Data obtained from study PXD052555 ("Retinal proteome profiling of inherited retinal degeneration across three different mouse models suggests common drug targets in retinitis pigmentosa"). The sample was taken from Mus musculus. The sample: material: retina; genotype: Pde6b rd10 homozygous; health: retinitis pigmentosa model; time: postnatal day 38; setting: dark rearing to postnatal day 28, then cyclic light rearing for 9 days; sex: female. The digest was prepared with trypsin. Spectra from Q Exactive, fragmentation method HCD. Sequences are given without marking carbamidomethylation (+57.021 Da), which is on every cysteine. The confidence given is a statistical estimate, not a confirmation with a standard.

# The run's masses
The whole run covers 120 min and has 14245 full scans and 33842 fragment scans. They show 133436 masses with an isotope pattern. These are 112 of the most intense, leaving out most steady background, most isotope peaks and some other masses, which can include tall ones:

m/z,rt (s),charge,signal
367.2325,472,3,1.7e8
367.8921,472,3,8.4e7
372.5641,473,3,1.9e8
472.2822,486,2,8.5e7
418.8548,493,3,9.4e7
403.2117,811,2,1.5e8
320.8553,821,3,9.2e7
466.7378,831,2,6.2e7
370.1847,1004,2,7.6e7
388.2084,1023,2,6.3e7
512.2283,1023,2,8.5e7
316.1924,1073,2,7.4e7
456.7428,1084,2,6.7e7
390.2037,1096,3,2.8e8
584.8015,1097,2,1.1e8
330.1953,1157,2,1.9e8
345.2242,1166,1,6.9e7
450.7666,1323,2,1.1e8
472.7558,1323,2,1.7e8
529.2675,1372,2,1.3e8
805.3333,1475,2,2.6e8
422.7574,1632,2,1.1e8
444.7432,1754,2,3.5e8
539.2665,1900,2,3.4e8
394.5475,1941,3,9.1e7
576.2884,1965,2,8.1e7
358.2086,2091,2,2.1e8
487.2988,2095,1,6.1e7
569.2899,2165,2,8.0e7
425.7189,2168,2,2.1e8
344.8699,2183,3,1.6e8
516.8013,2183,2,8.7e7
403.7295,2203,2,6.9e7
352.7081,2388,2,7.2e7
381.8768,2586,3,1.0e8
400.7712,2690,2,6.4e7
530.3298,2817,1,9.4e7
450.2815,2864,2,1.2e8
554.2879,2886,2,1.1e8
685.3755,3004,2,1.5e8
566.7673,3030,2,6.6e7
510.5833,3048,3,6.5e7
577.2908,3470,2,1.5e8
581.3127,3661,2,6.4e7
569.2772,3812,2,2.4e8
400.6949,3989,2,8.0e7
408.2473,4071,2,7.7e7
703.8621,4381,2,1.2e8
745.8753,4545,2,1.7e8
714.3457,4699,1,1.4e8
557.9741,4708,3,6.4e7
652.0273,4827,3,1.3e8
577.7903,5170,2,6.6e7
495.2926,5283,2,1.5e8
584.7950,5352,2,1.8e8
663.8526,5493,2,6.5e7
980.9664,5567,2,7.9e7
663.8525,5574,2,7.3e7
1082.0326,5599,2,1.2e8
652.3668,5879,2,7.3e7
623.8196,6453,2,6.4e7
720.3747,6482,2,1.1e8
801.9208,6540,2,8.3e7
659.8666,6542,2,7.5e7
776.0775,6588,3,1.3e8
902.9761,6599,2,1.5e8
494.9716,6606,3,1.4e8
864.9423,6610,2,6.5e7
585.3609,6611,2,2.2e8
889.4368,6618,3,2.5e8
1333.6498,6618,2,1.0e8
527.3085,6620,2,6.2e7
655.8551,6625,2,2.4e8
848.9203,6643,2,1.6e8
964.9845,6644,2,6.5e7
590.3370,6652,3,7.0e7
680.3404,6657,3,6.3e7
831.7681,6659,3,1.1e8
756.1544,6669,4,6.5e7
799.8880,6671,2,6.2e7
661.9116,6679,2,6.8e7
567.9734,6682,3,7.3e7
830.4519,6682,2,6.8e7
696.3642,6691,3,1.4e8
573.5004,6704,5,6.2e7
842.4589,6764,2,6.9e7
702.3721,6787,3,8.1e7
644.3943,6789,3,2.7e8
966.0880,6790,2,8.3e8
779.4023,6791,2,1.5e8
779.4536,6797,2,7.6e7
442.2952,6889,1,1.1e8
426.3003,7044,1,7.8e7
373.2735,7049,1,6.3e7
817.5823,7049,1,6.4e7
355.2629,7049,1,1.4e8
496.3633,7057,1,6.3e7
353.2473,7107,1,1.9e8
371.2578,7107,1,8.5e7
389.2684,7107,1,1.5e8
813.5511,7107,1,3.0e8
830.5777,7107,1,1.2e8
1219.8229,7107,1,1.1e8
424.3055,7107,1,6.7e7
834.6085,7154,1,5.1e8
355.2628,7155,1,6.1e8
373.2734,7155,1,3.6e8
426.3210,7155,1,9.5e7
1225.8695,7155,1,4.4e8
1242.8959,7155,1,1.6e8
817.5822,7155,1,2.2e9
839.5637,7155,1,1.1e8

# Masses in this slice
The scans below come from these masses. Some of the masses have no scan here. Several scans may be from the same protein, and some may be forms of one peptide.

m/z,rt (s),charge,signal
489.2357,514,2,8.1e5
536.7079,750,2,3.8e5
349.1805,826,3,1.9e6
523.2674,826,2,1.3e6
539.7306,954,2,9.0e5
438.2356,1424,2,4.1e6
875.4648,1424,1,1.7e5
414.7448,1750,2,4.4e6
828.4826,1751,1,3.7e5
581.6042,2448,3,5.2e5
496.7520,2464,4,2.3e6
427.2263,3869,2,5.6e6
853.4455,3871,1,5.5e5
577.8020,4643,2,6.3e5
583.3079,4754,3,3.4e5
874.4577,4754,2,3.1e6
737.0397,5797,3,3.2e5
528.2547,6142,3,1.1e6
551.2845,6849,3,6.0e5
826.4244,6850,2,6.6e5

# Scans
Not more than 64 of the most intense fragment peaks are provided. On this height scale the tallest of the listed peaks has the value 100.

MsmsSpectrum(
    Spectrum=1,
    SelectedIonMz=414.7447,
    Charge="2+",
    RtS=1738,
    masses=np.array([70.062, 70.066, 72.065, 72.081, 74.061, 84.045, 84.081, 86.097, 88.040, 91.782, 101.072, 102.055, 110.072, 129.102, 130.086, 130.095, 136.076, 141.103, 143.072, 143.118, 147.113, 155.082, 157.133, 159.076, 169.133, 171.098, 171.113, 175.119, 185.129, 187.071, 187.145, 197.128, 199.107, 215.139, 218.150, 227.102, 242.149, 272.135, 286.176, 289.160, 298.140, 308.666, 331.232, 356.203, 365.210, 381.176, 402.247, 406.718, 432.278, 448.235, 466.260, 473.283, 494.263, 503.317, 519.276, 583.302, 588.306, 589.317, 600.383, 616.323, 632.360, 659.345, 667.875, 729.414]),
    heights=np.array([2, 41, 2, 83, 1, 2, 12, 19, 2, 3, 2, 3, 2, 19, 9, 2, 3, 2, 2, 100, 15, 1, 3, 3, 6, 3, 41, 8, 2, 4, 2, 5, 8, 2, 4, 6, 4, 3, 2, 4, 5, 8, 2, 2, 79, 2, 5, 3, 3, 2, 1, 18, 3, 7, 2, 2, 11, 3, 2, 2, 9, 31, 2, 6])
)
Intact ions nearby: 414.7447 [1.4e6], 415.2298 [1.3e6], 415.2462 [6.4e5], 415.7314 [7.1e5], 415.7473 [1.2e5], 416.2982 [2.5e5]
Sequences that fit:
1. VPEATLAK	0.99
Assigned peaks: 147.113: y1, 218.150: y2, 331.232: y3, 432.278: y4, 503.317: y5, 632.360: y6, 729.414: y7, 365.210: y7^2, 197.128: b2, 129.102: y1-H2O, 130.086: y1-NH3, 356.203: y7-H2O^2, 169.133: a2, 157.133: internal LA-CO, 185.129: internal LA, 187.145: internal TL-CO, 199.107: internal PE-CO, 215.139: internal TL, 227.102: internal PE, 286.176: internal ATL, 298.140: internal PEA, 70.066: immonium P, 72.081: immonium V, 74.061: immonium T, 84.045: immonium E-H2O, 84.081: immonium K-NH3, 86.097: immonium L/I, 102.055: immonium E
Likely interfering peptide: AVADALNR (2+), giving 171.113: b2, 175.119: y1, 242.149: b3, 289.160: y2, 402.247: y3, 473.283: y4, 588.306: y5, 659.345: y6

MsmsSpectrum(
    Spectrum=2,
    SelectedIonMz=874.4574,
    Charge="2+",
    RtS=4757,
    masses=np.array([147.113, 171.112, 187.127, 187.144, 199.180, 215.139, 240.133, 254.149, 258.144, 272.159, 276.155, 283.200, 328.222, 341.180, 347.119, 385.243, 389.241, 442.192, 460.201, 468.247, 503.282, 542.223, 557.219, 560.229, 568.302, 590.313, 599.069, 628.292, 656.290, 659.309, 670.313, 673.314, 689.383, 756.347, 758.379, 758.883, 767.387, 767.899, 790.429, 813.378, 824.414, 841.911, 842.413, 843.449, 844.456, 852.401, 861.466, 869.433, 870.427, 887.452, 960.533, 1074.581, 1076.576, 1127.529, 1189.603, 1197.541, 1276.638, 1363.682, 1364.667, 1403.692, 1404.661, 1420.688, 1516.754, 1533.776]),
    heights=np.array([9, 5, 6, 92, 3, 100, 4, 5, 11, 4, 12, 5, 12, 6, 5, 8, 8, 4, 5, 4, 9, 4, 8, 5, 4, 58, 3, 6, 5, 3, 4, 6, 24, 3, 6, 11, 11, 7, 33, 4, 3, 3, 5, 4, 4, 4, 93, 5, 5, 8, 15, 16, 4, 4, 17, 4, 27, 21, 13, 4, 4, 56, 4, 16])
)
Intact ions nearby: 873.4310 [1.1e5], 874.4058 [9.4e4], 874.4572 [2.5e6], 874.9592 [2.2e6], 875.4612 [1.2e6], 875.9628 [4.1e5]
Sequences that fit:
1. TLLGSSDNVATVSNIEK	0.99
Assigned peaks: 147.113: y1, 276.155: y2, 389.241: y3, 503.282: y4, 590.313: y5, 689.383: y6, 790.429: y7, 861.466: y8, 960.533: y9, 1074.581: y10, 1189.603: y11, 1276.638: y12, 1420.688: y14, 1533.776: y15, 767.387: y15^2, 215.139: b2, 328.222: b3, 385.243: b4, 887.452: b9, 258.144: y2-H2O, 843.449: y8-H2O, 1516.754: y15-NH3, 758.379: y15-H2O^2, 758.883: y15-NH3^2, 869.433: b9-H2O, 870.427: b9-NH3, 187.144: a2, 171.112: internal LG, 254.149: internal VAT-H2O, 272.159: internal VAT, 347.119: internal GSSD, 844.456: y8-H2O 13C

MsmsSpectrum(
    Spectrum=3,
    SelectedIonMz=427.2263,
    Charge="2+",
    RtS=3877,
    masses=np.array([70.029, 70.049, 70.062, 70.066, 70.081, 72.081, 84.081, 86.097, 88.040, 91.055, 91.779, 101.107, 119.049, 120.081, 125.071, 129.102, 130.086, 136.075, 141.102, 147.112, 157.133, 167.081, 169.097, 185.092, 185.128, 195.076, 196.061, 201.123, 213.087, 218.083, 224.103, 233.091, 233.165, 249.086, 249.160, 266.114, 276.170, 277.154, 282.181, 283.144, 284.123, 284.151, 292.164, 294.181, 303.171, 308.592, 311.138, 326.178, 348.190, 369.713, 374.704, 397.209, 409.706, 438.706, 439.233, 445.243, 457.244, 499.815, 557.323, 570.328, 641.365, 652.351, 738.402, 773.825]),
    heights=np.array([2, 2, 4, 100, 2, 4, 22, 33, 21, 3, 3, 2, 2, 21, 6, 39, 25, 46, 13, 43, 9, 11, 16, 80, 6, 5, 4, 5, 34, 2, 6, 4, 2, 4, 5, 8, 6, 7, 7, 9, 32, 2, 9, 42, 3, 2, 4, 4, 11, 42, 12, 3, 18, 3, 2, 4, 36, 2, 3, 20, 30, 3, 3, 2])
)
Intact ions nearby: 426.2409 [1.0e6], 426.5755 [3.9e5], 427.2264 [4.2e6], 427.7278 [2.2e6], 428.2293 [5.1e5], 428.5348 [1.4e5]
Sequences that fit:
1. DPAIYFK	0.99
Assigned peaks: 147.112: y1, 294.181: y2, 457.244: y3, 570.328: y4, 641.365: y5, 369.713: y6^2, 213.087: b2, 284.123: b3, 397.209: b4, 129.102: y1-H2O, 130.086: y1-NH3, 276.170: y2-H2O, 277.154: y2-NH3, 439.233: y3-H2O, 195.076: b2-H2O, 266.114: b3-H2O, 88.040: a1, 185.092: a2, 141.102: internal PA-CO, 157.133: internal AI-CO, 169.097: internal PA, 185.128: internal AI, 282.181: internal PAI, 283.144: internal YF-CO, 311.138: internal YF, 348.190: internal AIY, 445.243: internal PAIY, 70.066: immonium P, 84.081: immonium K-NH3, 86.097: immonium L/I, 101.107: immonium K, 120.081: immonium F, 136.075: immonium Y

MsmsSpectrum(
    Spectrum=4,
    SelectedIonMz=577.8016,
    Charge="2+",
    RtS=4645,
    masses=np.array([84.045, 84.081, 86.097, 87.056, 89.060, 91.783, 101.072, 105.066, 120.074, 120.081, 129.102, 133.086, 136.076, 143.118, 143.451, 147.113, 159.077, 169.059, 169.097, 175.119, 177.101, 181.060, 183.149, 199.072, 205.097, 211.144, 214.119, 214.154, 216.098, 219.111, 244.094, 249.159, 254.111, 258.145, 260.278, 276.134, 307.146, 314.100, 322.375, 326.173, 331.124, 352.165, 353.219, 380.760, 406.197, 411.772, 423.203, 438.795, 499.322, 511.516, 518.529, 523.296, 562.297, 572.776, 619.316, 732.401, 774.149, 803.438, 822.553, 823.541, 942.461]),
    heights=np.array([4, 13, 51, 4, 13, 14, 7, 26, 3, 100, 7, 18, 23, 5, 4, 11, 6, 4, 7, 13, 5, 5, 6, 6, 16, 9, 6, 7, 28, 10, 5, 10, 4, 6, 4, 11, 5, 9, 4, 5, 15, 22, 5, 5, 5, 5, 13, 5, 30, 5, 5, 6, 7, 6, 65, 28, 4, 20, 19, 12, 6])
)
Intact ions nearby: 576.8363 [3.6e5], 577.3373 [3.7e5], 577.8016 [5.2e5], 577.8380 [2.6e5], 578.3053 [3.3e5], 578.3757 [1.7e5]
Sequences that fit:
1. FGFAIGSQTAR	0.99
Assigned peaks: 175.119: y1, 562.297: y5, 619.316: y6, 732.401: y7, 803.438: y8, 205.097: b2, 352.165: b3, 423.203: b4, 177.101: a2, 216.098: internal SQ, 219.111: internal FA, 258.145: internal IGS, 276.134: internal GFA, 84.045: immonium Q-NH3, 86.097: immonium L/I, 101.072: immonium Q, 120.081: immonium F

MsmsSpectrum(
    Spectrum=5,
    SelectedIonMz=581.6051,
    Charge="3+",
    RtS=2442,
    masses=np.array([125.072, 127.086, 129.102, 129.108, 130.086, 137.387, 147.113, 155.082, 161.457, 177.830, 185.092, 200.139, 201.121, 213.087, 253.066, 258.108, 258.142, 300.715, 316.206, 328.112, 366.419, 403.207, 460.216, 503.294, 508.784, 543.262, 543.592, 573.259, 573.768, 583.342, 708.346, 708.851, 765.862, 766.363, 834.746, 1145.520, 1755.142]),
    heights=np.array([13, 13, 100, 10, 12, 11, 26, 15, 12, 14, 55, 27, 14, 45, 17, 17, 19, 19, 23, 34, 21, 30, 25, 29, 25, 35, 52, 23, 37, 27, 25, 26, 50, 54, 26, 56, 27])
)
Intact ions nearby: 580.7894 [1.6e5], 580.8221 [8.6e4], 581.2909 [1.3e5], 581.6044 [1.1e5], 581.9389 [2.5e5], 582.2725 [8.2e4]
Sequences that fit:
1. DPDAAKPEDWDERAK	0.90
Assigned peaks: 147.113: y1, 503.294: y4, 460.216: y7^2, 1145.520: y9, 573.259: y9^2, 708.346: y12^2, 765.862: y13^2, 543.262: y14^3, 213.087: b2, 328.112: b3, 129.102: y1-H2O, 130.086: y1-NH3, 200.139: y2-H2O, 201.121: y2-NH3, 185.092: a2, 258.108: internal DAA, 543.592: y14^3 13C, 708.851: y12^2 13C, 766.363: y13^2 13C

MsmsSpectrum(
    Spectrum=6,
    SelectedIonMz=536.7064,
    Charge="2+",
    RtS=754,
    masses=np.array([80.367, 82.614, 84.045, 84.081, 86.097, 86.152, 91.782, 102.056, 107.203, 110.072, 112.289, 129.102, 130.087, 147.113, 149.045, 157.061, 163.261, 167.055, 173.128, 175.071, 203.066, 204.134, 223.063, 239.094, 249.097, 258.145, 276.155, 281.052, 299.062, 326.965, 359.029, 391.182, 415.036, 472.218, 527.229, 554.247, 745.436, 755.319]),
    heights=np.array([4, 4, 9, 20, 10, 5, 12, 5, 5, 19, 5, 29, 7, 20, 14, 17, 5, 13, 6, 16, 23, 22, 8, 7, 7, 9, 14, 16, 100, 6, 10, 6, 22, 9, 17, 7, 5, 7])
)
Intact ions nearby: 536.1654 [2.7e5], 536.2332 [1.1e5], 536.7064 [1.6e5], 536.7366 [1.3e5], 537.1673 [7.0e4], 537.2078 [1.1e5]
Sequences that fit:
1. SDDNSYDEK	0.99
Assigned peaks: 147.113: y1, 276.155: y2, 391.182: y3, 554.247: y4, 755.319: y6, 203.066: b2, 129.102: y1-H2O, 130.087: y1-NH3, 258.145: y2-H2O, 175.071: a2, 84.045: immonium E-H2O, 84.081: immonium K-NH3, 102.056: immonium E

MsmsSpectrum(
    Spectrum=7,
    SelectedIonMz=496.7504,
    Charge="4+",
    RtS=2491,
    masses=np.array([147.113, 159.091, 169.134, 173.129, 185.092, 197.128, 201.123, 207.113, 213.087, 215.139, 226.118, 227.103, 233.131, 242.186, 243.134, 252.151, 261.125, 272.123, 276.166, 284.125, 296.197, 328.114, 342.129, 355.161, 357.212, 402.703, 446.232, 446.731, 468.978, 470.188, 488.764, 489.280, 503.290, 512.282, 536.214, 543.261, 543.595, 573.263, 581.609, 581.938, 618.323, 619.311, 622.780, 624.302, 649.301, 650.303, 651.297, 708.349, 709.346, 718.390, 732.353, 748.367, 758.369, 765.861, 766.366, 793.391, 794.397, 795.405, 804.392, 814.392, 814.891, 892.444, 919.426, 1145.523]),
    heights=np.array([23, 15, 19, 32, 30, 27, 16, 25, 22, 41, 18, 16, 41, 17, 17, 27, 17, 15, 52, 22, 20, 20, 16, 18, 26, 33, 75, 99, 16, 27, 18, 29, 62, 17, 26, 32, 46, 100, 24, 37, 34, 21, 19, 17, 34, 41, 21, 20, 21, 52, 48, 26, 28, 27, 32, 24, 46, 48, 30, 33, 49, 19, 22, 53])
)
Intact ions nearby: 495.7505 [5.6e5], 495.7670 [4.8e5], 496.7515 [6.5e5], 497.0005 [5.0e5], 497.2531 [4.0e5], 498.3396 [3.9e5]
Relative to scan 5, the neutral mass is about 241.18 Da heavier. The peaks in common include scan 5's y1, y4, y9, y9^2, y12^2, y13^2 and y14^3.
Sequences that fit:
1. IKDPDAAKPEDWDERAK	0.99
Assigned peaks: 147.113: y1, 503.290: y4, 252.151: y4^2, 618.323: y5, 804.392: y6, 402.703: y6^2, 919.426: y7, 1145.523: y9, 573.263: y9^2, 708.349: y12^2, 765.861: y13^2, 814.392: y14^2, 543.261: y14^3, 581.609: y15^3, 624.302: y16^3, 242.186: b2, 357.212: b3, 201.123: y2-NH3, 284.125: internal PDA, 328.114: internal DPD, 342.129: internal PED, 355.161: internal PDAA, 159.091: immonium W, 543.595: y14^3 13C, 581.938: y15^3 13C, 766.366: y13^2 13C, 814.891: y14^2 13C

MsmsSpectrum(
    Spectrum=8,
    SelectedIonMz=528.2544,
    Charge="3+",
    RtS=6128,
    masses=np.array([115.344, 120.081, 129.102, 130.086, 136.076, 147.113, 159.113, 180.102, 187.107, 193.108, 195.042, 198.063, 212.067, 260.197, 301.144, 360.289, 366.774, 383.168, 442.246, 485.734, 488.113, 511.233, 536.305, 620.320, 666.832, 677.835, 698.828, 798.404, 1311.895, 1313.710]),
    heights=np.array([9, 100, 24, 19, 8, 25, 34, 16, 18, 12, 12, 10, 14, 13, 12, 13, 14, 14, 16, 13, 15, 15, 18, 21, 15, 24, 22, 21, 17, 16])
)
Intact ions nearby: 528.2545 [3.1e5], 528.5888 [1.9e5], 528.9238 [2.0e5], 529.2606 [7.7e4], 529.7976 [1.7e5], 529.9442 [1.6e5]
Sequences that fit:
1. NNDGRIDFDEFLK	0.99
Assigned peaks: 147.113: y1, 260.197: y2, 536.305: y4, 798.404: y6, 620.320: y10^2, 677.835: y11^2, 129.102: y1-H2O, 130.086: y1-NH3, 212.067: b2-NH3, 120.081: immonium F

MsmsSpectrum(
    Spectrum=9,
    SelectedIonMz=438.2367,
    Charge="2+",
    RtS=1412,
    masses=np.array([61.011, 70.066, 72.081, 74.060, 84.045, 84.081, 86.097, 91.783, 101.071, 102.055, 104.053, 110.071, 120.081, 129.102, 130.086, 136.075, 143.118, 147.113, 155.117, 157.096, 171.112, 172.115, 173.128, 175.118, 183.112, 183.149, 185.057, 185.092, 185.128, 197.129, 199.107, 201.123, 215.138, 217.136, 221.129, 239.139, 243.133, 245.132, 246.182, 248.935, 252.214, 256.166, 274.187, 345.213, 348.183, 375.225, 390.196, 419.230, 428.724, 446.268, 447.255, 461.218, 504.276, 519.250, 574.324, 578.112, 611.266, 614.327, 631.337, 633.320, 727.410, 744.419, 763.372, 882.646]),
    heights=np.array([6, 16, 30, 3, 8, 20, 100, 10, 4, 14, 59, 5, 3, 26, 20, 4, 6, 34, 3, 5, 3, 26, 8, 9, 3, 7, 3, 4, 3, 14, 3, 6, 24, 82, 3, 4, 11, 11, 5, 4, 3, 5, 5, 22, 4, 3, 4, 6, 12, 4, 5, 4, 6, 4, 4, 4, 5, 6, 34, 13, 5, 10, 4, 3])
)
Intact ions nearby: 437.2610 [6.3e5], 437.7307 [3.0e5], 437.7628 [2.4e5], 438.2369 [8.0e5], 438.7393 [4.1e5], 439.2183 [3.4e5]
Sequences that fit:
1. MLGQTPTK	0.99
Assigned peaks: 147.113: y1, 345.213: y3, 446.268: y4, 574.324: y5, 631.337: y6, 744.419: y7, 245.132: b2, 129.102: y1-H2O, 130.086: y1-NH3, 727.410: y7-NH3, 217.136: a2, 143.118: internal LG-CO, 171.112: internal LG, 199.107: internal TP, 70.066: immonium P, 74.060: immonium T, 84.045: immonium Q-NH3, 84.081: immonium K-NH3, 86.097: immonium L/I, 101.071: immonium Q, 104.053: immonium M

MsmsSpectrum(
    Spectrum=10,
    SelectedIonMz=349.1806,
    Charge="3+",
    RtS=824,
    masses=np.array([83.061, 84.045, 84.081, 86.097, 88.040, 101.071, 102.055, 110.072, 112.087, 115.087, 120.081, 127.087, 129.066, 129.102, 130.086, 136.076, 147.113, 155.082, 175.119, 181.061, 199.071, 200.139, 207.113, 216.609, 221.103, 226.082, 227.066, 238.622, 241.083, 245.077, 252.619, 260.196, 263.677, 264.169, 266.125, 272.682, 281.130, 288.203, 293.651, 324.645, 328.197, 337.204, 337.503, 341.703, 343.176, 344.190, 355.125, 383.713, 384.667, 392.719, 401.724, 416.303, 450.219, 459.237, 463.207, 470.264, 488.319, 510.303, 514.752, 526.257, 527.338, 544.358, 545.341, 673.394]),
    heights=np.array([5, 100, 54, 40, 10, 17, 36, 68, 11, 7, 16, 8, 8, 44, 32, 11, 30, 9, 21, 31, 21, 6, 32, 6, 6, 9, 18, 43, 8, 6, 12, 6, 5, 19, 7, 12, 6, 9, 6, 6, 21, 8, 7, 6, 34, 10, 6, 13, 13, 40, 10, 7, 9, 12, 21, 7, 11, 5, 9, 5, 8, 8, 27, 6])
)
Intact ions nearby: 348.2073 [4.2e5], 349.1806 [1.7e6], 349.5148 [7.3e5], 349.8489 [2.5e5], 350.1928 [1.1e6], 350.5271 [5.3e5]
Sequences that fit:
1. QDEEQRLK	0.99
Assigned peaks: 147.113: y1, 260.196: y2, 416.303: y3, 544.358: y4, 272.682: y4^2, 673.394: y5, 337.204: y5^2, 401.724: y6^2, 459.237: y7^2, 450.219: b7^2, 129.102: y1-H2O, 130.086: y1-NH3, 200.139: y3-NH3^2, 527.338: y4-NH3, 264.169: y4-NH3^2, 328.197: y5-H2O^2, 392.719: y6-H2O^2, 226.082: b2-H2O, 227.066: b2-NH3, 355.125: b3-H2O, 384.667: b6-H2O^2, 101.071: a1, 343.176: p-H2O^3, 84.045: immonium E-H2O, 84.081: immonium K-NH3, 86.097: immonium L/I, 88.040: immonium D, 102.055: immonium E, 112.087: immonium R-NH3

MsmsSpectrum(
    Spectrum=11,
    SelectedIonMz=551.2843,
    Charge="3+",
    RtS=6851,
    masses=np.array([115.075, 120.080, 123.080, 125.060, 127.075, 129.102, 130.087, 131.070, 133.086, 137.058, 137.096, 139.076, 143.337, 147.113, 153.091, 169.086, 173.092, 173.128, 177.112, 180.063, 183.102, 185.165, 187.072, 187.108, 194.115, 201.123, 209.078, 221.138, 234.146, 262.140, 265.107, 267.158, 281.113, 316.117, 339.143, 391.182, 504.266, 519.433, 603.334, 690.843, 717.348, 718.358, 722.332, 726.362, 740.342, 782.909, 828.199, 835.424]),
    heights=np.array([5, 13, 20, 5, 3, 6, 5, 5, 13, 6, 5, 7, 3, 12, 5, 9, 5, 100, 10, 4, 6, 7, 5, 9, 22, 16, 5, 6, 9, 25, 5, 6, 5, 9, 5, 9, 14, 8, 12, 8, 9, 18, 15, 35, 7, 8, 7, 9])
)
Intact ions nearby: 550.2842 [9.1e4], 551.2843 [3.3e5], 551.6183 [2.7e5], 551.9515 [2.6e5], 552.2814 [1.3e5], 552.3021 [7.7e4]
Sequences that fit:
1. SLADELALVDVLEDK and a sodium ion in place of a proton (+21.982 Da), position not fixed by the fragments	0.90
Assigned peaks: 147.113: y1, 262.140: y2, 391.182: y3, 504.266: y4, 603.334: y5, 718.358: y6, 690.843: y12^2, 726.362: y13^2, 782.909: y14^2, 201.123: b2, 722.332: b7, 835.424: b8, 129.102: y1-H2O, 130.087: y1-NH3, 717.348: y13-H2O^2, 173.128: a2

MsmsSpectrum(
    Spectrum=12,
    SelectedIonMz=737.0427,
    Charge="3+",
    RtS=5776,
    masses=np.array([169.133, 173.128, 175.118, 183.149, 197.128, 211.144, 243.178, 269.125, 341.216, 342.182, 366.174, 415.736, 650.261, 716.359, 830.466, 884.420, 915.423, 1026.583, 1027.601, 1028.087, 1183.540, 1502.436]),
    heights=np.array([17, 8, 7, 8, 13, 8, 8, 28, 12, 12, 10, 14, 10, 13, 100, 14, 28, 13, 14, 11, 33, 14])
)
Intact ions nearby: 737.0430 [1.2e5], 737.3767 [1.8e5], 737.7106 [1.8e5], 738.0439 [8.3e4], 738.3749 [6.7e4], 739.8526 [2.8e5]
Sequences that fit:
1. VPPFNSSGEPGNPVPLVAESSK	0.60
2. other	0.40
Assigned peaks: 830.466: y8, 415.736: y8^2, 1026.583: y10, 197.128: b2, 915.423: b9, 1183.540: b12, 169.133: a2, 183.149: internal PL-CO, 211.144: internal PL, 269.125: internal PGN, 342.182: internal PPF

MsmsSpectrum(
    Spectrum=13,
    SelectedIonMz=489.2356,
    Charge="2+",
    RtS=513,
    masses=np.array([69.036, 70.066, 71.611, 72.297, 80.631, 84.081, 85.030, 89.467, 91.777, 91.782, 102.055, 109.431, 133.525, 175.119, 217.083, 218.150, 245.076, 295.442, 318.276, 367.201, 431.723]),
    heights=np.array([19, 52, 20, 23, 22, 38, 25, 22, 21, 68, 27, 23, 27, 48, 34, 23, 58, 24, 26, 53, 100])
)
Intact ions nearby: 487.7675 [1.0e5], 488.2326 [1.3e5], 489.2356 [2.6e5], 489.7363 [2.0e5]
Sequences that fit: not identified

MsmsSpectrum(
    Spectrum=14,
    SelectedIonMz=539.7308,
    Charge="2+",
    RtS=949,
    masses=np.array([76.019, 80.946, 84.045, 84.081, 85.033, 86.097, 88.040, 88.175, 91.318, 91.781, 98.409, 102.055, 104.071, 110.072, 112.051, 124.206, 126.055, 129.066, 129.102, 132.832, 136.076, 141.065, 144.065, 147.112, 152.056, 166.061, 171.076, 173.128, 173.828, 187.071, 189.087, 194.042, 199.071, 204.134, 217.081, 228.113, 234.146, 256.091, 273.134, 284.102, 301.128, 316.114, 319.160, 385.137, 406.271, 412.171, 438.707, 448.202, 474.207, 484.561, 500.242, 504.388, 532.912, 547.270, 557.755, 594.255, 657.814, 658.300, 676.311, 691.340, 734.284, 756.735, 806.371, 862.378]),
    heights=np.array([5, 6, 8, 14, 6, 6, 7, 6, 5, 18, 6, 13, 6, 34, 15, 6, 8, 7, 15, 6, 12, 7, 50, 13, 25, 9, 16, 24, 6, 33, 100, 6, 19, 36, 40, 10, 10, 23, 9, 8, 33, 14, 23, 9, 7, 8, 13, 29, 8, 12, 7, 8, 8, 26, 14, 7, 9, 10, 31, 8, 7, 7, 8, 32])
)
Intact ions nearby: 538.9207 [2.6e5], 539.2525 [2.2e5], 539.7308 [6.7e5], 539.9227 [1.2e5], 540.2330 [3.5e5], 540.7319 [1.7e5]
Sequences that fit:
1. DTGEEVEDGK	0.99
Assigned peaks: 147.112: y1, 204.134: y2, 319.160: y3, 448.202: y4, 547.270: y5, 676.311: y6, 862.378: y8, 217.081: b2, 129.102: y1-H2O, 658.300: y6-H2O, 199.071: b2-H2O, 256.091: b3-H2O, 385.137: b4-H2O, 88.040: a1, 189.087: a2, 187.071: internal GE, 316.114: internal GEE, 84.045: immonium E-H2O, 84.081: immonium K-NH3, 102.055: immonium E

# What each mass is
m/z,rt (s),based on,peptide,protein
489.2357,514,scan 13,unknown,-
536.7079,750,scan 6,SDDNSYDEK,Sars1
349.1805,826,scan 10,QDEEQRLK,Calr
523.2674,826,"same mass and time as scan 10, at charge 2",QDEEQRLK,Calr
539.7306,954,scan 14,DTGEEVEDGK,Hmgn5
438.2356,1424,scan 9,MLGQTPTK,Tnnc2
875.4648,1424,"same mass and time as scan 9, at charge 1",MLGQTPTK,Tnnc2
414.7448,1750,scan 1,VPEATLAK,Fam169a
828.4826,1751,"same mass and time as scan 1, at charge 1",VPEATLAK,Fam169a
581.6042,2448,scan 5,DPDAAKPEDWDERAK,Calr
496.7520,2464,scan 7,IKDPDAAKPEDWDERAK,Calr
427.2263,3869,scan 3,DPAIYFK,Calr
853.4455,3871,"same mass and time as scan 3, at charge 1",DPAIYFK,Calr
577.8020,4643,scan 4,FGFAIGSQTAR,Pcnp
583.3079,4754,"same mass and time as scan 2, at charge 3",TLLGSSDNVATVSNIEK,Fam169a
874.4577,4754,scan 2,TLLGSSDNVATVSNIEK,Fam169a
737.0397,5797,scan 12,VPPFNSSGEPGNPVPLVAESSK (uncertain),"Fam169a, if the peptide is right"
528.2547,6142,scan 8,NNDGRIDFDEFLK,Tnnc2
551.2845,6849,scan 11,SLADELALVDVLEDK with a sodium ion in place of a proton (+21.982 Da); the site is not settled,Ldhb
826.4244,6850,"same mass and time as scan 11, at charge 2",SLADELALVDVLEDK with a sodium ion in place of a proton (+21.982 Da) (unlocalised),Ldhb

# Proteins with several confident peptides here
- Scans 1 and 2: 2 peptides of Soluble lamin-associated protein of 75 kDa (Fam169a, Q5XG69). These scans cover residues 478-485 and 519-535 of its 665 residues. Scan 12 may belong here too.
- Scans 3, 5, 7 and 10: 4 peptides of Calreticulin (Calr, P14211). These scans cover residues 18-24, 208-224 and 361-368 of its 416 residues.
- Scans 8 and 9: 2 peptides of Troponin C, skeletal muscle (Tnnc2, P20801). These scans cover residues 46-53 and 142-154 of its 160 residues.